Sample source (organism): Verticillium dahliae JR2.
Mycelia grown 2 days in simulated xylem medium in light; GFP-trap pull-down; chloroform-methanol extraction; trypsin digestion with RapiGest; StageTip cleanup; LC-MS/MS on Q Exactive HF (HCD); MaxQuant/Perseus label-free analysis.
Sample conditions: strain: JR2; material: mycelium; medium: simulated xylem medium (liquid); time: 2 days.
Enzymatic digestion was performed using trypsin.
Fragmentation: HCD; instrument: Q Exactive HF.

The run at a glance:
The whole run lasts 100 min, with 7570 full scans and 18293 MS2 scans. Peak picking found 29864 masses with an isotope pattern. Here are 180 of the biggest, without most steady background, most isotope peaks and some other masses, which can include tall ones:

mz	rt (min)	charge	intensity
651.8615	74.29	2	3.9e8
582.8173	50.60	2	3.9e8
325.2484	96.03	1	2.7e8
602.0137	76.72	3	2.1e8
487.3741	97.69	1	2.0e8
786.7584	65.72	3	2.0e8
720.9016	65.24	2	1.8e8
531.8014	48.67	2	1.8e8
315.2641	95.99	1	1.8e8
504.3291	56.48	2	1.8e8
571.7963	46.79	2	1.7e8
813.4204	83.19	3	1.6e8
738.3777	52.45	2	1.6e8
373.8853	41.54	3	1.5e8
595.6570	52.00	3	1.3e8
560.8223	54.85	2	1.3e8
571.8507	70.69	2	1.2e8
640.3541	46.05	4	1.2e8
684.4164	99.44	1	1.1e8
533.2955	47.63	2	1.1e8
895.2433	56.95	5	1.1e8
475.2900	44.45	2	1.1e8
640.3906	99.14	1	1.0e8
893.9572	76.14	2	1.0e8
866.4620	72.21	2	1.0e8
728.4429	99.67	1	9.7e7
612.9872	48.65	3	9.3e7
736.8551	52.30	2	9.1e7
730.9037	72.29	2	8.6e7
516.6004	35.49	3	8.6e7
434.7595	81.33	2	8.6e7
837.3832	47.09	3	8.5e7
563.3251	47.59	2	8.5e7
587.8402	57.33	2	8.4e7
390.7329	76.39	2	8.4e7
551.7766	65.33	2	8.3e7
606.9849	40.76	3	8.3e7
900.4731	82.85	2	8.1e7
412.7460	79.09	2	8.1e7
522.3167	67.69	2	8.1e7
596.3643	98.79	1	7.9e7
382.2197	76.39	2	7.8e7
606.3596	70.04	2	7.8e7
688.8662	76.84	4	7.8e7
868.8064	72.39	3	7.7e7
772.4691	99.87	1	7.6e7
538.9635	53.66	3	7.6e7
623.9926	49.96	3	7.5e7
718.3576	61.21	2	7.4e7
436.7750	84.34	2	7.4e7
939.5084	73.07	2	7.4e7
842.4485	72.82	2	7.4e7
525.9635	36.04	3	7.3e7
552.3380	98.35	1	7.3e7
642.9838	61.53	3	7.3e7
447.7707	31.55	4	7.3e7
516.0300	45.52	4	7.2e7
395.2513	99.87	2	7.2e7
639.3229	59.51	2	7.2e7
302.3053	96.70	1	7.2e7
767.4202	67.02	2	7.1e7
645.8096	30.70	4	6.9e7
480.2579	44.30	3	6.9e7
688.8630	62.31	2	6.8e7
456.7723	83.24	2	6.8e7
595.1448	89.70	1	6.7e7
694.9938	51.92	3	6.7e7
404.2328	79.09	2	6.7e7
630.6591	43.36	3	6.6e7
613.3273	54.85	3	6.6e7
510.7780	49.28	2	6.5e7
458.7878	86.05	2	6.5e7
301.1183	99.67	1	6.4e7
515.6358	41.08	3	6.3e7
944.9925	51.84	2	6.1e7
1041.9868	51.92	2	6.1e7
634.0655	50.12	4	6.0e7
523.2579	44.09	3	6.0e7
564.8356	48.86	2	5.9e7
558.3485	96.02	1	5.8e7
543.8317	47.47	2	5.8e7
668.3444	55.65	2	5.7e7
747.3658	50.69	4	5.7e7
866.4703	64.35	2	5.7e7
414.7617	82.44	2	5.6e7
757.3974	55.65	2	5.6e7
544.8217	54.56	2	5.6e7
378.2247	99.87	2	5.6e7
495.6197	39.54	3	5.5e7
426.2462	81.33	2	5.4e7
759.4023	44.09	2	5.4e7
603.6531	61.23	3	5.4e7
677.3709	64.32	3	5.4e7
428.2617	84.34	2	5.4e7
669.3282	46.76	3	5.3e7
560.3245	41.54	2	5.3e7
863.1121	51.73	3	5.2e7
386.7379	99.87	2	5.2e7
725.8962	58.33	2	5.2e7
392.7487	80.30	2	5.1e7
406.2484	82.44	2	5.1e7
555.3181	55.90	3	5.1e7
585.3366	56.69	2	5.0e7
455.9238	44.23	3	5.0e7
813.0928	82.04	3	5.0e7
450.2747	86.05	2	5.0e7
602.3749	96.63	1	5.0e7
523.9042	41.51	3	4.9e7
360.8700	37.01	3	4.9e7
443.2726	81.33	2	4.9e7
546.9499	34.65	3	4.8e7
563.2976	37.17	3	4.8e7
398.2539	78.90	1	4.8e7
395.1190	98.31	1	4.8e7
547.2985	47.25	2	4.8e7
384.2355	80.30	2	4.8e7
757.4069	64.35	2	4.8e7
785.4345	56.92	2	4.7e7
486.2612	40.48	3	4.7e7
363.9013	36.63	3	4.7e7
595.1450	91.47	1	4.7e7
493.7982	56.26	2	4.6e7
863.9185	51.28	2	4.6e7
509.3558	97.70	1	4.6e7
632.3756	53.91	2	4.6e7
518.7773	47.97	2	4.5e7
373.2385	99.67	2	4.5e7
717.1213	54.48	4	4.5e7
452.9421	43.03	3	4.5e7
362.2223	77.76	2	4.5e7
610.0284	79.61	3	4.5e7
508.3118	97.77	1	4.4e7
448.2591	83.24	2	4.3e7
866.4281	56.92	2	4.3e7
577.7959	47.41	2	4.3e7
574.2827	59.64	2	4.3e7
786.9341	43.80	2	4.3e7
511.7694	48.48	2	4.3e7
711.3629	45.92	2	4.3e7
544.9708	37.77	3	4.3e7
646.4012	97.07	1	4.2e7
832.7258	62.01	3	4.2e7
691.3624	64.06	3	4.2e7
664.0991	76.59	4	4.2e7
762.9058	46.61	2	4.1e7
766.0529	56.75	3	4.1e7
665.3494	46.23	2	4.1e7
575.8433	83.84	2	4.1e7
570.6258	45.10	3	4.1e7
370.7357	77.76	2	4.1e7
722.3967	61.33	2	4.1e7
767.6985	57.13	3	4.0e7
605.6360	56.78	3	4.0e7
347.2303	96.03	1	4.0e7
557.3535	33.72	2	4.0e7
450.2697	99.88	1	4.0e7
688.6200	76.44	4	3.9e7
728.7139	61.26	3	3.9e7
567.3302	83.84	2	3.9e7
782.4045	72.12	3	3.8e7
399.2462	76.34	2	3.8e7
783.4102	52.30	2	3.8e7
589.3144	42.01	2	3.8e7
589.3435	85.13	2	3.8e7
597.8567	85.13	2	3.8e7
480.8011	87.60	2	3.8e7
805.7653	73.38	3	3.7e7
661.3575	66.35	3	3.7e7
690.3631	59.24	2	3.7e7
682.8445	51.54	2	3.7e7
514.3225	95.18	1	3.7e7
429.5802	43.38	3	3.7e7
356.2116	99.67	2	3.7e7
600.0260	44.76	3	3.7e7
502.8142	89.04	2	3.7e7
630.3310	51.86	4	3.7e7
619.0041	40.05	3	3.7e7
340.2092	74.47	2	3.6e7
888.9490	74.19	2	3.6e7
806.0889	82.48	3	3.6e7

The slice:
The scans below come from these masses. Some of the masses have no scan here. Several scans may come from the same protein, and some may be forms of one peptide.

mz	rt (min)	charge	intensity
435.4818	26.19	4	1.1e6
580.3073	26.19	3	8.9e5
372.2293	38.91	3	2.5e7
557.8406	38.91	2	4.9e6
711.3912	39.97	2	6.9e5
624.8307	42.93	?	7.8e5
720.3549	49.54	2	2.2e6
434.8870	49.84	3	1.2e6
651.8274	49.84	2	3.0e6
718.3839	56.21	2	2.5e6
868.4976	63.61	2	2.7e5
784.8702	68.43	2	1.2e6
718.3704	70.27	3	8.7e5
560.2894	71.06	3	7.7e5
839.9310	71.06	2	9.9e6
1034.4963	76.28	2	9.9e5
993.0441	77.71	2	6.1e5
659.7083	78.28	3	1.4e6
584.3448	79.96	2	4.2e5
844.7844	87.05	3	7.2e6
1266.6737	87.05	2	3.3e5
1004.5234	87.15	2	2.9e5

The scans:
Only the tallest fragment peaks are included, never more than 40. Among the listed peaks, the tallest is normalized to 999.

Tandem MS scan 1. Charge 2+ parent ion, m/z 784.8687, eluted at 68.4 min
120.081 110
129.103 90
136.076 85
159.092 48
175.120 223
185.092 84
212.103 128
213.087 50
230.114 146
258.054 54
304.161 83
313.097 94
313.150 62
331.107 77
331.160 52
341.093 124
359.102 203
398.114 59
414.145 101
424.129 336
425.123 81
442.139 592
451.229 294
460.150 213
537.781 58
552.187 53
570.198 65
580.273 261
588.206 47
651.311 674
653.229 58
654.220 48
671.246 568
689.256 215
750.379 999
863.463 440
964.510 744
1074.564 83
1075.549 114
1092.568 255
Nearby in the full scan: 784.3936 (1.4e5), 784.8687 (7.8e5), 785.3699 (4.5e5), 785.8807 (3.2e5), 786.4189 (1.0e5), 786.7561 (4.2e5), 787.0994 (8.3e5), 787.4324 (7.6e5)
Putative peptide: C(+57.02)NTTQTIVAEFER
Match confidence: 0.99
Runners-up: none found
Peak labels:
120.081 110 F immonium
129.103 90 n/a
136.076 85 n/a
159.092 48 n/a
175.120 223 y1
185.092 84 n/a
212.103 128 internal TQ-H2O
213.087 50 n/a
230.114 146 internal TQ
258.054 54 b2-NH3
304.161 83 y2
313.097 94 n/a
313.150 62 internal TTQ-H2O
331.107 77 n/a
331.160 52 internal TTQ
341.093 124 n/a
359.102 203 b3-NH3
398.114 59 n/a
414.145 101 n/a
424.129 336 n/a
425.123 81 n/a
442.139 592 n/a
451.229 294 y3
460.150 213 b4-NH3
537.781 58 y9-H2O++
552.187 53 n/a
570.198 65 n/a
580.273 261 y4
588.206 47 b5-NH3
651.311 674 y5
653.229 58 n/a
654.220 48 n/a
671.246 568 n/a
689.256 215 b6-NH3
750.379 999 y6
863.463 440 y7
964.510 744 y8
1074.564 83 y9-H2O
1075.549 114 y9-NH3
1092.568 255 y9

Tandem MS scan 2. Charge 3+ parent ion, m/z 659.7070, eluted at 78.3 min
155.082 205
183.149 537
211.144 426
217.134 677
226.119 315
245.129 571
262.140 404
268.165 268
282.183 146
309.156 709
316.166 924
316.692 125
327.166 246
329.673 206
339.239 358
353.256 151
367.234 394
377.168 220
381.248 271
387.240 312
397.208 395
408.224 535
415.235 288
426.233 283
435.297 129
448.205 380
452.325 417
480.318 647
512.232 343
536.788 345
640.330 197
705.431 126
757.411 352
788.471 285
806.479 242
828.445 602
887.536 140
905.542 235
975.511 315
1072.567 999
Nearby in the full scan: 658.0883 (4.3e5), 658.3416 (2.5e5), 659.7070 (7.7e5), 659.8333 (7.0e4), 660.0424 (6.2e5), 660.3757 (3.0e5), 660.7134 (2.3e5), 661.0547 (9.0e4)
Putative peptide: VGPIIPGATVPFAVPLADDK
Match confidence: 0.99
Runners-up: none found
Peak labels:
155.082 205 internal GP
183.149 537 internal PI-CO
211.144 426 internal PI
217.134 677 internal PF-CO
226.119 315 internal PGA
245.129 571 internal PF
262.140 404 y2
268.165 268 internal GPI
282.183 146 internal PLA
309.156 709 n/a
316.166 924 internal PFA
316.692 125 n/a
327.166 246 internal PGAT
329.673 206 y6++
339.239 358 a4
353.256 151 n/a
367.234 394 b4
377.168 220 y3
381.248 271 internal GPII
387.240 312 n/a
397.208 395 internal PLAD
408.224 535 n/a
415.235 288 internal VPFA
426.233 283 internal PGATV
435.297 129 n/a
448.205 380 y4
452.325 417 a5
480.318 647 b5
512.232 343 internal PLADD
536.788 345 y10++
640.330 197 y6-H2O
705.431 126 b8
757.411 352 y7
788.471 285 b9-H2O
806.479 242 b9
828.445 602 y8
887.536 140 b10-H2O
905.542 235 b10
975.511 315 y9
1072.567 999 y10

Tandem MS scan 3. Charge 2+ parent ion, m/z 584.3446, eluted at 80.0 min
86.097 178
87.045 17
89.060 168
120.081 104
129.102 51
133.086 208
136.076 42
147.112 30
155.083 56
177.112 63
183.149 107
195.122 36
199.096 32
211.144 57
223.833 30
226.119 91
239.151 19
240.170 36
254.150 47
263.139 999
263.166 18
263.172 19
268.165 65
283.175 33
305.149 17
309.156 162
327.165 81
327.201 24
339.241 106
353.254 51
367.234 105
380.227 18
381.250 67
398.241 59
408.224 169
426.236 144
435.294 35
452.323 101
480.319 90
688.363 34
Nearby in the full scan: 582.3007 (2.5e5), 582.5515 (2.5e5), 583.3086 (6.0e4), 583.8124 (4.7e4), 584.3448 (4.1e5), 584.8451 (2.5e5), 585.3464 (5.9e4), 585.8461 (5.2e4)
Relative to scan 2, the neutral mass is about 809.42 Da lighter. Shared peaks include scan 2's b4 and b5. Moved by the same mass: that scan's y10 to 263.139 (y2 here).
Putative peptide: VGPIIPGATVPF
Match confidence: 0.55
Runners-up: none found
Peak labels:
86.097 178 L/I immonium
87.045 17 n/a
89.060 168 n/a
120.081 104 F immonium
129.102 51 a2
133.086 208 n/a
136.076 42 n/a
147.112 30 n/a
155.083 56 internal GP
177.112 63 n/a
183.149 107 internal PI-CO
195.122 36 n/a
199.096 32 n/a
211.144 57 internal PI
223.833 30 n/a
226.119 91 internal PGA
239.151 19 n/a
240.170 36 n/a
254.150 47 b3
263.139 999 y2
263.166 18 n/a
263.172 19 n/a
268.165 65 internal GPI
283.175 33 n/a
305.149 17 n/a
309.156 162 n/a
327.165 81 internal PGAT
327.201 24 n/a
339.241 106 a4
353.254 51 n/a
367.234 105 b4
380.227 18 n/a
381.250 67 internal GPII
398.241 59 n/a
408.224 169 n/a
426.236 144 internal PGATV
435.294 35 n/a
452.323 101 a5
480.319 90 b5
688.363 34 y7

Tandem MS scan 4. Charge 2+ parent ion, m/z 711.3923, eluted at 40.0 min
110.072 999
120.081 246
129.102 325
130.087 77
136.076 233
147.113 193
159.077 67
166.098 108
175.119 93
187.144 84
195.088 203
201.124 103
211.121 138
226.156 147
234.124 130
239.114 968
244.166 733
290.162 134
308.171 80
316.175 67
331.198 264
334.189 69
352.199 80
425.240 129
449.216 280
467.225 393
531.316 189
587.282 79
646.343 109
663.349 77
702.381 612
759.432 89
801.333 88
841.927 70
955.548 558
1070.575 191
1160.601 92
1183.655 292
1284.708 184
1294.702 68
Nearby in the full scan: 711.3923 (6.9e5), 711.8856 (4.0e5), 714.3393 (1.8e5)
Putative peptide: HTIDPVIDSLSPK
Match confidence: 0.90
Runners-up: none found
Peak labels:
110.072 999 H immonium
120.081 246 n/a
129.102 325 y1-H2O
130.087 77 y1-NH3
136.076 233 n/a
147.113 193 y1
159.077 67 n/a
166.098 108 n/a
175.119 93 n/a
187.144 84 n/a
195.088 203 n/a
201.124 103 internal SL
211.121 138 a2
226.156 147 y2-H2O
234.124 130 n/a
239.114 968 b2
244.166 733 y2
290.162 134 n/a
308.171 80 n/a
316.175 67 n/a
331.198 264 y3
334.189 69 b3-H2O
352.199 80 b3
425.240 129 internal IDPV
449.216 280 b4-H2O
467.225 393 b4
531.316 189 y5
587.282 79 n/a
646.343 109 y6
663.349 77 b6
702.381 612 prec-H2O++
759.432 89 y7
801.333 88 n/a
841.927 70 n/a
955.548 558 y9
1070.575 191 y10
1160.601 92 b11-H2O
1183.655 292 y11
1284.708 184 y12
1294.702 68 n/a

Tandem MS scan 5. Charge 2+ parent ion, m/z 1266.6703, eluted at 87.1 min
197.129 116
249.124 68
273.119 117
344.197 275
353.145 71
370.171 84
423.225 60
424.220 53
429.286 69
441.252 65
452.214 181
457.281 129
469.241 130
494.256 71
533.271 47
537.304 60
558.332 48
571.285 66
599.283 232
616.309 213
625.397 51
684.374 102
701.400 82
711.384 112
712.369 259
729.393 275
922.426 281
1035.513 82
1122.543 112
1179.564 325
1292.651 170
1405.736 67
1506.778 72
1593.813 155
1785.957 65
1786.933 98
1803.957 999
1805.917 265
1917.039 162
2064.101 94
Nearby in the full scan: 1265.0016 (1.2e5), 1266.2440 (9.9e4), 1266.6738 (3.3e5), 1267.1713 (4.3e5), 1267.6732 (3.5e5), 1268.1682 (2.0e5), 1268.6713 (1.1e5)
Putative peptide: TGNPVFLPISTLLGSIGNQEAFEK
Match confidence: 0.99
Runners-up: none found
Peak labels:
197.129 116 internal PV
249.124 68 n/a
273.119 117 b3
344.197 275 internal PVF
353.145 71 b4-NH3
370.171 84 b4
423.225 60 y3
424.220 53 n/a
429.286 69 n/a
441.252 65 n/a
452.214 181 b5-NH3
457.281 129 internal PVFL
469.241 130 b5
494.256 71 n/a
533.271 47 n/a
537.304 60 n/a
558.332 48 n/a
571.285 66 n/a
599.283 232 b6-NH3
616.309 213 b6
625.397 51 n/a
684.374 102 n/a
701.400 82 a7
711.384 112 b7-H2O
712.369 259 b7-NH3
729.393 275 b7
922.426 281 y8
1035.513 82 y9
1122.543 112 y10
1179.564 325 y11
1292.651 170 y12
1405.736 67 y13
1506.778 72 y14
1593.813 155 y15
1785.957 65 n/a
1786.933 98 y17-NH3
1803.957 999 y17
1805.917 265 n/a
1917.039 162 y18
2064.101 94 y19

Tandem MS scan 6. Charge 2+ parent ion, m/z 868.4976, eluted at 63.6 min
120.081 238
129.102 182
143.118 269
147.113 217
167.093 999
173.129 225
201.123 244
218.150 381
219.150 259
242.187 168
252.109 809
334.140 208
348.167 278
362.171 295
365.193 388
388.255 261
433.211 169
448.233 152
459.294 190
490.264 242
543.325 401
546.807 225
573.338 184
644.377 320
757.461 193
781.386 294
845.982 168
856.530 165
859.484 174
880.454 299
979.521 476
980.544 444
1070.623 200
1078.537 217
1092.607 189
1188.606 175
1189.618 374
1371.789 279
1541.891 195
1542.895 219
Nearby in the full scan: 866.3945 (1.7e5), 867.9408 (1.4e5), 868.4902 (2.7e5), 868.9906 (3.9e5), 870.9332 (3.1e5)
Putative peptide: (+57.02)-HGITSLDVVIANAGIAK
Match confidence: 0.60
Runners-up: H(+57.02)GITSLDVVIANAGIAK, 0.30
The peaks do not settle the modification site.
Peak labels (best match):
120.081 238 n/a
129.102 182 y1-H2O
143.118 269 n/a
147.113 217 y1
167.093 999 a1
173.129 225 n/a
201.123 244 y2-NH3
218.150 381 y2
219.150 259 n/a
242.187 168 n/a
252.109 809 b2
334.140 208 n/a
348.167 278 n/a
362.171 295 n/a
365.193 388 b3
388.255 261 y4
433.211 169 n/a
448.233 152 b4-H2O
459.294 190 y5
490.264 242 b9++
543.325 401 n/a
546.807 225 b10++
573.338 184 y6
644.377 320 y7
757.461 193 y8
781.386 294 b7
845.982 168 n/a
856.530 165 y9
859.484 174 prec-H2O++
880.454 299 b8
979.521 476 b9
980.544 444 n/a
1070.623 200 y11
1078.537 217 n/a
1092.607 189 b10
1188.606 175 n/a
1189.618 374 n/a
1371.789 279 y14
1541.891 195 y16
1542.895 219 y16 M+1

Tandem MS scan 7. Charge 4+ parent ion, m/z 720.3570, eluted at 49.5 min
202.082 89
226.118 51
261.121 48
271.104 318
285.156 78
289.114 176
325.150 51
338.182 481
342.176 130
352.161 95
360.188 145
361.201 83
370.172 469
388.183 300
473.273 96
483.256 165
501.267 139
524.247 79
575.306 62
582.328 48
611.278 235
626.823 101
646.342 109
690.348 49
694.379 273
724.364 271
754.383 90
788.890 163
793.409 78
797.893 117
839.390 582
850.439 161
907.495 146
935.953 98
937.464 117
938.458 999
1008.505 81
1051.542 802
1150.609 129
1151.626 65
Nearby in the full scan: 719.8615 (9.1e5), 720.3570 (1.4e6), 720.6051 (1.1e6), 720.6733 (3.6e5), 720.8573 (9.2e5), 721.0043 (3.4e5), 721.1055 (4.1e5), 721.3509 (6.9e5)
Putative peptide: KNVTSPN(+0.98)GTTHAGLQSFEASGFADVVDK
Match confidence: 0.65
Runners-up: none found
Peak labels:
202.082 89 n/a
226.118 51 b2-NH3
261.121 48 n/a
271.104 318 n/a
285.156 78 n/a
289.114 176 n/a
325.150 51 n/a
338.182 481 n/a
342.176 130 n/a
352.161 95 n/a
360.188 145 n/a
361.201 83 y3
370.172 469 n/a
388.183 300 n/a
473.273 96 n/a
483.256 165 n/a
501.267 139 n/a
524.247 79 n/a
575.306 62 y5
582.328 48 n/a
611.278 235 n/a
626.823 101 n/a
646.342 109 y6
690.348 49 b14++
694.379 273 n/a
724.364 271 b7-H2O
754.383 90 b15++
788.890 163 b16-H2O++
793.409 78 y7
797.893 117 b16++
839.390 582 n/a
850.439 161 y8
907.495 146 n/a
935.953 98 b18++
937.464 117 y9
938.458 999 n/a
1008.505 81 y10
1051.542 802 n/a
1150.609 129 n/a
1151.626 65 n/a

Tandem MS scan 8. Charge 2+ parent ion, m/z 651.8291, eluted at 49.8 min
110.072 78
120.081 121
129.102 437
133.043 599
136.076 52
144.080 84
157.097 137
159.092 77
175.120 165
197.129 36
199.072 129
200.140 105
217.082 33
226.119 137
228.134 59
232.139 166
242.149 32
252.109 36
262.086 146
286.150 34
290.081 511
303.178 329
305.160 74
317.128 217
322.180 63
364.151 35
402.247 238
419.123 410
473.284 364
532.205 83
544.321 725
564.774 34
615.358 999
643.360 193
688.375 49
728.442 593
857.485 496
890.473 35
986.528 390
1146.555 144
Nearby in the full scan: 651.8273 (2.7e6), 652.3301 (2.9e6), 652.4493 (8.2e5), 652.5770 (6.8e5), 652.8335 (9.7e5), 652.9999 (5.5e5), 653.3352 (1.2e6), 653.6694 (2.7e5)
Putative peptide: GVC(+57.02)EELAAAVAGR
Match confidence: 0.99
Runners-up: none found
Peak labels:
110.072 78 n/a
120.081 121 n/a
129.102 437 a2
133.043 599 C(cam) immonium
136.076 52 n/a
144.080 84 n/a
157.097 137 b2
159.092 77 n/a
175.120 165 y1
197.129 36 n/a
199.072 129 n/a
200.140 105 n/a
217.082 33 n/a
226.119 137 n/a
228.134 59 internal VAG
232.139 166 y2
242.149 32 internal AAV
252.109 36 n/a
262.086 146 internal C(+57.02)E-CO
286.150 34 y3-NH3
290.081 511 internal C(+57.02)E
303.178 329 y3
305.160 74 n/a
317.128 217 b3
322.180 63 n/a
364.151 35 n/a
402.247 238 y4
419.123 410 internal C(+57.02)EE
473.284 364 y5
532.205 83 internal C(+57.02)EEL
544.321 725 y6
564.774 34 y11-H2O++
615.358 999 y7
643.360 193 n/a
688.375 49 n/a
728.442 593 y8
857.485 496 y9
890.473 35 n/a
986.528 390 y10
1146.555 144 y11

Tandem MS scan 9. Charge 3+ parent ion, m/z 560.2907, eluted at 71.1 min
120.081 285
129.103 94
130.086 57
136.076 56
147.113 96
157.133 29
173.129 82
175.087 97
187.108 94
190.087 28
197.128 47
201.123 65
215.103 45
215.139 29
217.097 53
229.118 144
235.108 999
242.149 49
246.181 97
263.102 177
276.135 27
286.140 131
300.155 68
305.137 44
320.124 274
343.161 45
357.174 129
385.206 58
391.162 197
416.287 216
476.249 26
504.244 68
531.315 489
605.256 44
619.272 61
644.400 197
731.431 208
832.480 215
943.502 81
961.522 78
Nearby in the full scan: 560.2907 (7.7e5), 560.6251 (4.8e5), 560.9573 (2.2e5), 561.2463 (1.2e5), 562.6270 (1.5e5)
Putative peptide: DFGAIDVETSIN(+0.98)GLVK
Match confidence: 0.99
Runners-up: none found
Peak labels:
120.081 285 F immonium
129.103 94 y1-H2O
130.086 57 y1-NH3
136.076 56 n/a
147.113 96 y1
157.133 29 n/a
173.129 82 internal SI-CO
175.087 97 n/a
187.108 94 internal DV-CO
190.087 28 n/a
197.128 47 n/a
201.123 65 internal SI
215.103 45 internal DV
215.139 29 n/a
217.097 53 n/a
229.118 144 internal ID
235.108 999 a2
242.149 49 internal GAI
246.181 97 y2
263.102 177 b2
276.135 27 internal FGA
286.140 131 internal IN(+0.98)G
300.155 68 internal AID
305.137 44 n/a
320.124 274 b3
343.161 45 n/a
357.174 129 internal GAID
385.206 58 internal N(+0.98)GLV
391.162 197 b4
416.287 216 y4
476.249 26 a5
504.244 68 b5
531.315 489 y5
605.256 44 n/a
619.272 61 b6
644.400 197 y6
731.431 208 y7
832.480 215 y8
943.502 81 y9-H2O
961.522 78 y9

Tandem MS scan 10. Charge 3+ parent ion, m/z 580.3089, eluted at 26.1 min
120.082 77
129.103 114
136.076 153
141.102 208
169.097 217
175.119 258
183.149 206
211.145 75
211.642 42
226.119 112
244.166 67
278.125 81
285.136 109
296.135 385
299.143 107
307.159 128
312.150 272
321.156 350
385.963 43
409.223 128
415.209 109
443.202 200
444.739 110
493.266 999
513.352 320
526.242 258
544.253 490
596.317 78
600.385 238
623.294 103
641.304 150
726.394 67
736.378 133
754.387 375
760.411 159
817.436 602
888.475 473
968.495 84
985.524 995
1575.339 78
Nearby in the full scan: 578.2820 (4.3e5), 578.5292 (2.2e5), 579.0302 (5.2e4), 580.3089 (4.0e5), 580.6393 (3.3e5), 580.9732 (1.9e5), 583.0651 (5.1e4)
Putative peptide: TGHFTPIPAGC(+57.02)SPLKR
Match confidence: 0.99
Runners-up: none found
Peak labels:
120.082 77 F immonium
129.103 114 n/a
136.076 153 n/a
141.102 208 internal PA-CO
169.097 217 internal PA
175.119 258 y1
183.149 206 internal PI-CO
211.145 75 internal PI
211.642 42 n/a
226.119 112 internal PAG
244.166 67 n/a
278.125 81 b3-H2O
285.136 109 internal HF
296.135 385 b3
299.143 107 n/a
307.159 128 n/a
312.150 272 b6-H2O++
321.156 350 b6++
385.963 43 n/a
409.223 128 y7++
415.209 109 a4
443.202 200 b4
444.739 110 y8++
493.266 999 y9++
513.352 320 y4
526.242 258 b5-H2O
544.253 490 b5
596.317 78 n/a
600.385 238 y5
623.294 103 b6-H2O
641.304 150 b6
726.394 67 a7
736.378 133 b7-H2O
754.387 375 b7
760.411 159 y6
817.436 602 y7
888.475 473 y8
968.495 84 y9-NH3
985.524 995 y9
1575.339 78 n/a

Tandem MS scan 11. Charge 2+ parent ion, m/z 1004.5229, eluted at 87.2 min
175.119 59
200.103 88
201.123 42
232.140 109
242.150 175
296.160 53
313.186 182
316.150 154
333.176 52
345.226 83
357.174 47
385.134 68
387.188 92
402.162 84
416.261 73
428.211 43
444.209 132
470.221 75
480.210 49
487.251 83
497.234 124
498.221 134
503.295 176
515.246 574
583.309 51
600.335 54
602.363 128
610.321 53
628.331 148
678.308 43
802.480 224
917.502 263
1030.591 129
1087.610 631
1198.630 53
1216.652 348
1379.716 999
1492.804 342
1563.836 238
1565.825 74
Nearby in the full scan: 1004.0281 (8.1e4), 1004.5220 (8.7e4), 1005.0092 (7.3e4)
Putative peptide: SDIQAIYEGIDTVVSALGR via the M+1 peak
Match confidence: 0.99
Runners-up: none found
Peak labels:
175.119 59 y1
200.103 88 internal QA
201.123 42 internal TV
232.140 109 y2
242.150 175 internal IQ
296.160 53 n/a
313.186 182 internal IQA
316.150 154 b3
333.176 52 n/a
345.226 83 y3
357.174 47 internal DIQ
385.134 68 n/a
387.188 92 internal GIDT
402.162 84 n/a
416.261 73 y4
428.211 43 internal DIQA
444.209 132 b4
470.221 75 n/a
480.210 49 n/a
487.251 83 a5
497.234 124 b5-H2O
498.221 134 b5-NH3
503.295 176 y5
515.246 574 b5
583.309 51 n/a
600.335 54 a6
602.363 128 y6
610.321 53 b6-H2O
628.331 148 b6
678.308 43 n/a
802.480 224 y8
917.502 263 y9
1030.591 129 y10
1087.610 631 y11
1198.630 53 n/a
1216.652 348 y12
1379.716 999 y13
1492.804 342 y14
1563.836 238 y15
1565.825 74 n/a

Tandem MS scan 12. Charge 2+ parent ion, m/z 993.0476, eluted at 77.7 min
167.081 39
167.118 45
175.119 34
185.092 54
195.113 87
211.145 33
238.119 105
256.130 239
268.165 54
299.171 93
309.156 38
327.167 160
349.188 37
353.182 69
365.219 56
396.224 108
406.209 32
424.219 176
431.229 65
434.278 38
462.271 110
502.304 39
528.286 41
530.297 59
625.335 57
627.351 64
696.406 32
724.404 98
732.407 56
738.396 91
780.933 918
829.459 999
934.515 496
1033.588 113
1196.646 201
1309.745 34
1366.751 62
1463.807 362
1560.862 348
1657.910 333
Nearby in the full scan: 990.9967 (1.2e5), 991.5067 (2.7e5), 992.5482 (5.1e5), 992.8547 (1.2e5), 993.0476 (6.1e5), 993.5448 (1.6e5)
Putative peptide: PSAAPPPGIYVPVPTFFAR via the M+1 peak
Match confidence: 0.99
Runners-up: none found
Peak labels:
167.081 39 b2-H2O
167.118 45 internal PP-CO
175.119 34 y1
185.092 54 b2
195.113 87 internal PP
211.145 33 n/a
238.119 105 b3-H2O
256.130 239 b3
268.165 54 internal PGI
299.171 93 a4
309.156 38 b4-H2O
327.167 160 b4
349.188 37 internal PPPG
353.182 69 n/a
365.219 56 internal PPGI
396.224 108 a5
406.209 32 b5-H2O
424.219 176 b5
431.229 65 internal PGIY
434.278 38 n/a
462.271 110 internal PPPGI
502.304 39 n/a
528.286 41 internal PPGIY
530.297 59 internal PGIYV
625.335 57 internal PPPGIY
627.351 64 internal PPGIYV
696.406 32 n/a
724.404 98 n/a
732.407 56 y13++
738.396 91 y6
780.933 918 y14++
829.459 999 y15++
934.515 496 y8
1033.588 113 y9
1196.646 201 y10
1309.745 34 n/a
1366.751 62 y12
1463.807 362 y13
1560.862 348 y14
1657.910 333 y15

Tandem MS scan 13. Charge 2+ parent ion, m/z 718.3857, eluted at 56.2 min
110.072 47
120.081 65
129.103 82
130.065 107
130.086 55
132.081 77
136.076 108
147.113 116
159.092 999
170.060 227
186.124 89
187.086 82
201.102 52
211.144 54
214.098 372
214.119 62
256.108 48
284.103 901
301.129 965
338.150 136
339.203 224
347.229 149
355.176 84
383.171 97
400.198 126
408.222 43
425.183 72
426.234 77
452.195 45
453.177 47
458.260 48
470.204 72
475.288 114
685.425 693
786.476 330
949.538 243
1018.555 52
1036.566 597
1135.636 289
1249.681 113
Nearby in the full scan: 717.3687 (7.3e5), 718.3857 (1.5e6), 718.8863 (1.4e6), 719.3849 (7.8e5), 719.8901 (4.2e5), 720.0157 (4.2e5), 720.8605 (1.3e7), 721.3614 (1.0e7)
Putative peptide: WNVSYTPLQSLK
Match confidence: 0.99
Runners-up: none found
Peak labels:
110.072 47 n/a
120.081 65 n/a
129.103 82 y1-H2O
130.065 107 n/a
130.086 55 y1-NH3
132.081 77 n/a
136.076 108 Y immonium
147.113 116 y1
159.092 999 W immonium
170.060 227 n/a
186.124 89 internal NV-CO
187.086 82 n/a
201.102 52 n/a
211.144 54 internal PL
214.098 372 n/a
214.119 62 internal NV
256.108 48 n/a
284.103 901 b2-NH3
301.129 965 b2
338.150 136 n/a
339.203 224 internal PLQ
347.229 149 y3
355.176 84 n/a
383.171 97 b3-NH3
400.198 126 b3
408.222 43 n/a
425.183 72 n/a
426.234 77 internal PLQS
452.195 45 n/a
453.177 47 n/a
458.260 48 y4-NH3
470.204 72 b4-NH3
475.288 114 y4
685.425 693 y6
786.476 330 y7
949.538 243 y8
1018.555 52 y9-H2O
1036.566 597 y9
1135.636 289 y10
1249.681 113 y11

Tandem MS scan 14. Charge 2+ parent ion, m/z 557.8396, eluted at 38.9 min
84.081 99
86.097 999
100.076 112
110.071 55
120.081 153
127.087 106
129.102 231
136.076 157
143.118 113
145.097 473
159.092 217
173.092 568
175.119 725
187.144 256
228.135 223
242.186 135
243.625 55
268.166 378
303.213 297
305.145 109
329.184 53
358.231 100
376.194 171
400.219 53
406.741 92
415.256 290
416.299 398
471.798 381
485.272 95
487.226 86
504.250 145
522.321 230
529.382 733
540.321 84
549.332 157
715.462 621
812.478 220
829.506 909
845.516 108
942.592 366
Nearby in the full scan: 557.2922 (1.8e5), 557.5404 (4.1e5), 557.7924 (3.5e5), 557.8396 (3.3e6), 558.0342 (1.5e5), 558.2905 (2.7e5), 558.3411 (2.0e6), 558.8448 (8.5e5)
Putative peptide: ATLNWLIKR
Match confidence: 0.99
Runners-up: none found
Peak labels:
84.081 99 K-NH3 immonium
86.097 999 L/I immonium
100.076 112 n/a
110.071 55 n/a
120.081 153 n/a
127.087 106 n/a
129.102 231 n/a
136.076 157 n/a
143.118 113 n/a
145.097 473 a2
159.092 217 W immonium
173.092 568 b2
175.119 725 y1
187.144 256 n/a
228.135 223 internal LN
242.186 135 internal IK
243.625 55 n/a
268.166 378 b3-H2O
303.213 297 y2
305.145 109 n/a
329.184 53 internal TLN
358.231 100 y5++
376.194 171 n/a
400.219 53 b4
406.741 92 y6-NH3++
415.256 290 y6++
416.299 398 y3
471.798 381 y7++
485.272 95 n/a
487.226 86 n/a
504.250 145 n/a
522.321 230 y8++
529.382 733 y4
540.321 84 n/a
549.332 157 prec-NH3++
715.462 621 y5
812.478 220 n/a
829.506 909 y6
845.516 108 n/a
942.592 366 y7

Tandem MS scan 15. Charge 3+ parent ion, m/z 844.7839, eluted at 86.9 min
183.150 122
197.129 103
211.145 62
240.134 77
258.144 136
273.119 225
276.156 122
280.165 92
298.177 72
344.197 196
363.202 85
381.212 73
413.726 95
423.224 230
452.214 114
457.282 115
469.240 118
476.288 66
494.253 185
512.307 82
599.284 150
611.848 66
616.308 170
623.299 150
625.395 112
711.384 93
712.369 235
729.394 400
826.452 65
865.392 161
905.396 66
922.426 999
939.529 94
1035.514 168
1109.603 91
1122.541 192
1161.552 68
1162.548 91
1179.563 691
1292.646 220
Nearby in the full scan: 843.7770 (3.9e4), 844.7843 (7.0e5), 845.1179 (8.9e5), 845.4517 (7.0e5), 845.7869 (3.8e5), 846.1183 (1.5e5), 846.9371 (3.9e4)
Same neutral mass as scan 5, in a different charge state and at about the same time. Recurring here: that scan's b6, b7, y3, y8, y9, y10, y11 and y12.
Putative peptide: TGNPVFLPISTLLGSIGNQEAFEK
Match confidence: 0.99
Runners-up: none found
Peak labels:
183.150 122 internal LP-CO
197.129 103 internal PV
211.145 62 internal LP
240.134 77 n/a
258.144 136 y2-H2O
273.119 225 b3
276.156 122 y2
280.165 92 internal PIS-H2O
298.177 72 internal PIS
344.197 196 internal PVF
363.202 85 n/a
381.212 73 n/a
413.726 95 n/a
423.224 230 y3
452.214 114 b5-NH3
457.282 115 internal PVFL
469.240 118 b5
476.288 66 n/a
494.253 185 n/a
512.307 82 internal PISTL
599.284 150 b6-NH3
611.848 66 n/a
616.308 170 b6
623.299 150 y5
625.395 112 internal PISTLL
711.384 93 b7-H2O
712.369 235 b7-NH3
729.394 400 b7
826.452 65 b8
865.392 161 n/a
905.396 66 y8-NH3
922.426 999 y8
939.529 94 b9
1035.514 168 y9
1109.603 91 b11-H2O
1122.541 192 y10
1161.552 68 y11-H2O
1162.548 91 y11-NH3
1179.563 691 y11
1292.646 220 y12

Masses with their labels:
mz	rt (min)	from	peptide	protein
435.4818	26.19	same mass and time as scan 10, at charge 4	TGHFTPIPAGC(+57.02)SPLKR	H/ACA ribonucleoprotein complex subunit CBF5 (A0A444S700)
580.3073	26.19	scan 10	TGHFTPIPAGC(+57.02)SPLKR	H/ACA ribonucleoprotein complex subunit CBF5 (A0A444S700)
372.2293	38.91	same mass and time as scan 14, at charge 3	ATLNWLIKR	Aflatoxin biosynthesis ketoreductase nor-1 (A0AA44WDZ8)
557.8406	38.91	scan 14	ATLNWLIKR	Aflatoxin biosynthesis ketoreductase nor-1 (A0AA44WDZ8)
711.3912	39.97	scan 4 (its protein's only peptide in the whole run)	HTIDPVIDSLSPK	Uncharacterized protein (A0A2J8C3F8) (rests on one peptide)
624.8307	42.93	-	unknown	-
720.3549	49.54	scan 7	KNVTSPN(+0.98)GTTHAGLQSFEASGFADVVDK (uncertain)	Pyrroline-5-carboxylate reductase (A0AA45ALG4), if the peptide is right
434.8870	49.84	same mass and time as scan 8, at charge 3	GVC(+57.02)EELAAAVAGR	Pyrroline-5-carboxylate reductase (A0AA45ALG4)
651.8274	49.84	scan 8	GVC(+57.02)EELAAAVAGR	Pyrroline-5-carboxylate reductase (A0AA45ALG4)
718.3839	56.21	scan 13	WNVSYTPLQSLK	NmrA-like domain-containing protein (A0A444RST5)
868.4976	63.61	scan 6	(+57.02)-HGITSLDVVIANAGIAK (site uncertain)	Aflatoxin biosynthesis ketoreductase nor-1 (A0AA44WDZ8)
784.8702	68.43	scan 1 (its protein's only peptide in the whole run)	C(+57.02)NTTQTIVAEFER	Multiprotein-bridging factor 1 (A0A2J8BRL2) (rests on one peptide)
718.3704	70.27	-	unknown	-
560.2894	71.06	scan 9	DFGAIDVETSIN(+0.98)GLVK	Aflatoxin biosynthesis ketoreductase nor-1 (A0AA44WDZ8)
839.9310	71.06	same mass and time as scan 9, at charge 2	DFGAIDVETSIN(+0.98)GLVK	Aflatoxin biosynthesis ketoreductase nor-1 (A0AA44WDZ8)
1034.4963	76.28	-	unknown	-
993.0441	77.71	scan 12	PSAAPPPGIYVPVPTFFAR via the M+1 peak	Dihydrodipicolinate synthase (A0A2J8D6K8)
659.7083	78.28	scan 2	VGPIIPGATVPFAVPLADDK	H/ACA ribonucleoprotein complex subunit 2 (A0A2J8FS57)
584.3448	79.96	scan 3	VGPIIPGATVPF (uncertain)	H/ACA ribonucleoprotein complex subunit 2 (A0A2J8FS57), if the peptide is right
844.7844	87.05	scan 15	TGNPVFLPISTLLGSIGNQEAFEK	Aflatoxin biosynthesis ketoreductase nor-1 (A0AA44WDZ8)
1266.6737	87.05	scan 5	TGNPVFLPISTLLGSIGNQEAFEK	Aflatoxin biosynthesis ketoreductase nor-1 (A0AA44WDZ8)
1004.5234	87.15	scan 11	SDIQAIYEGIDTVVSALGR via the M+1 peak	NmrA-like domain-containing protein (A0A444RST5)

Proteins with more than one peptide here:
- Scans 5, 6, 9, 14 and 15: 4 peptides of Aflatoxin biosynthesis ketoreductase nor-1 (BJF96_g7638, A0AA44WDZ8). These scans cover residues 80-96, 136-159, 174-182 and 217-232 of its 256 residues.
- Scans 11 and 13: 2 peptides of NmrA-like domain-containing protein (VDGE_02595, A0A444RST5). These scans cover residues 71-89 and 245-256 of its 848 residues.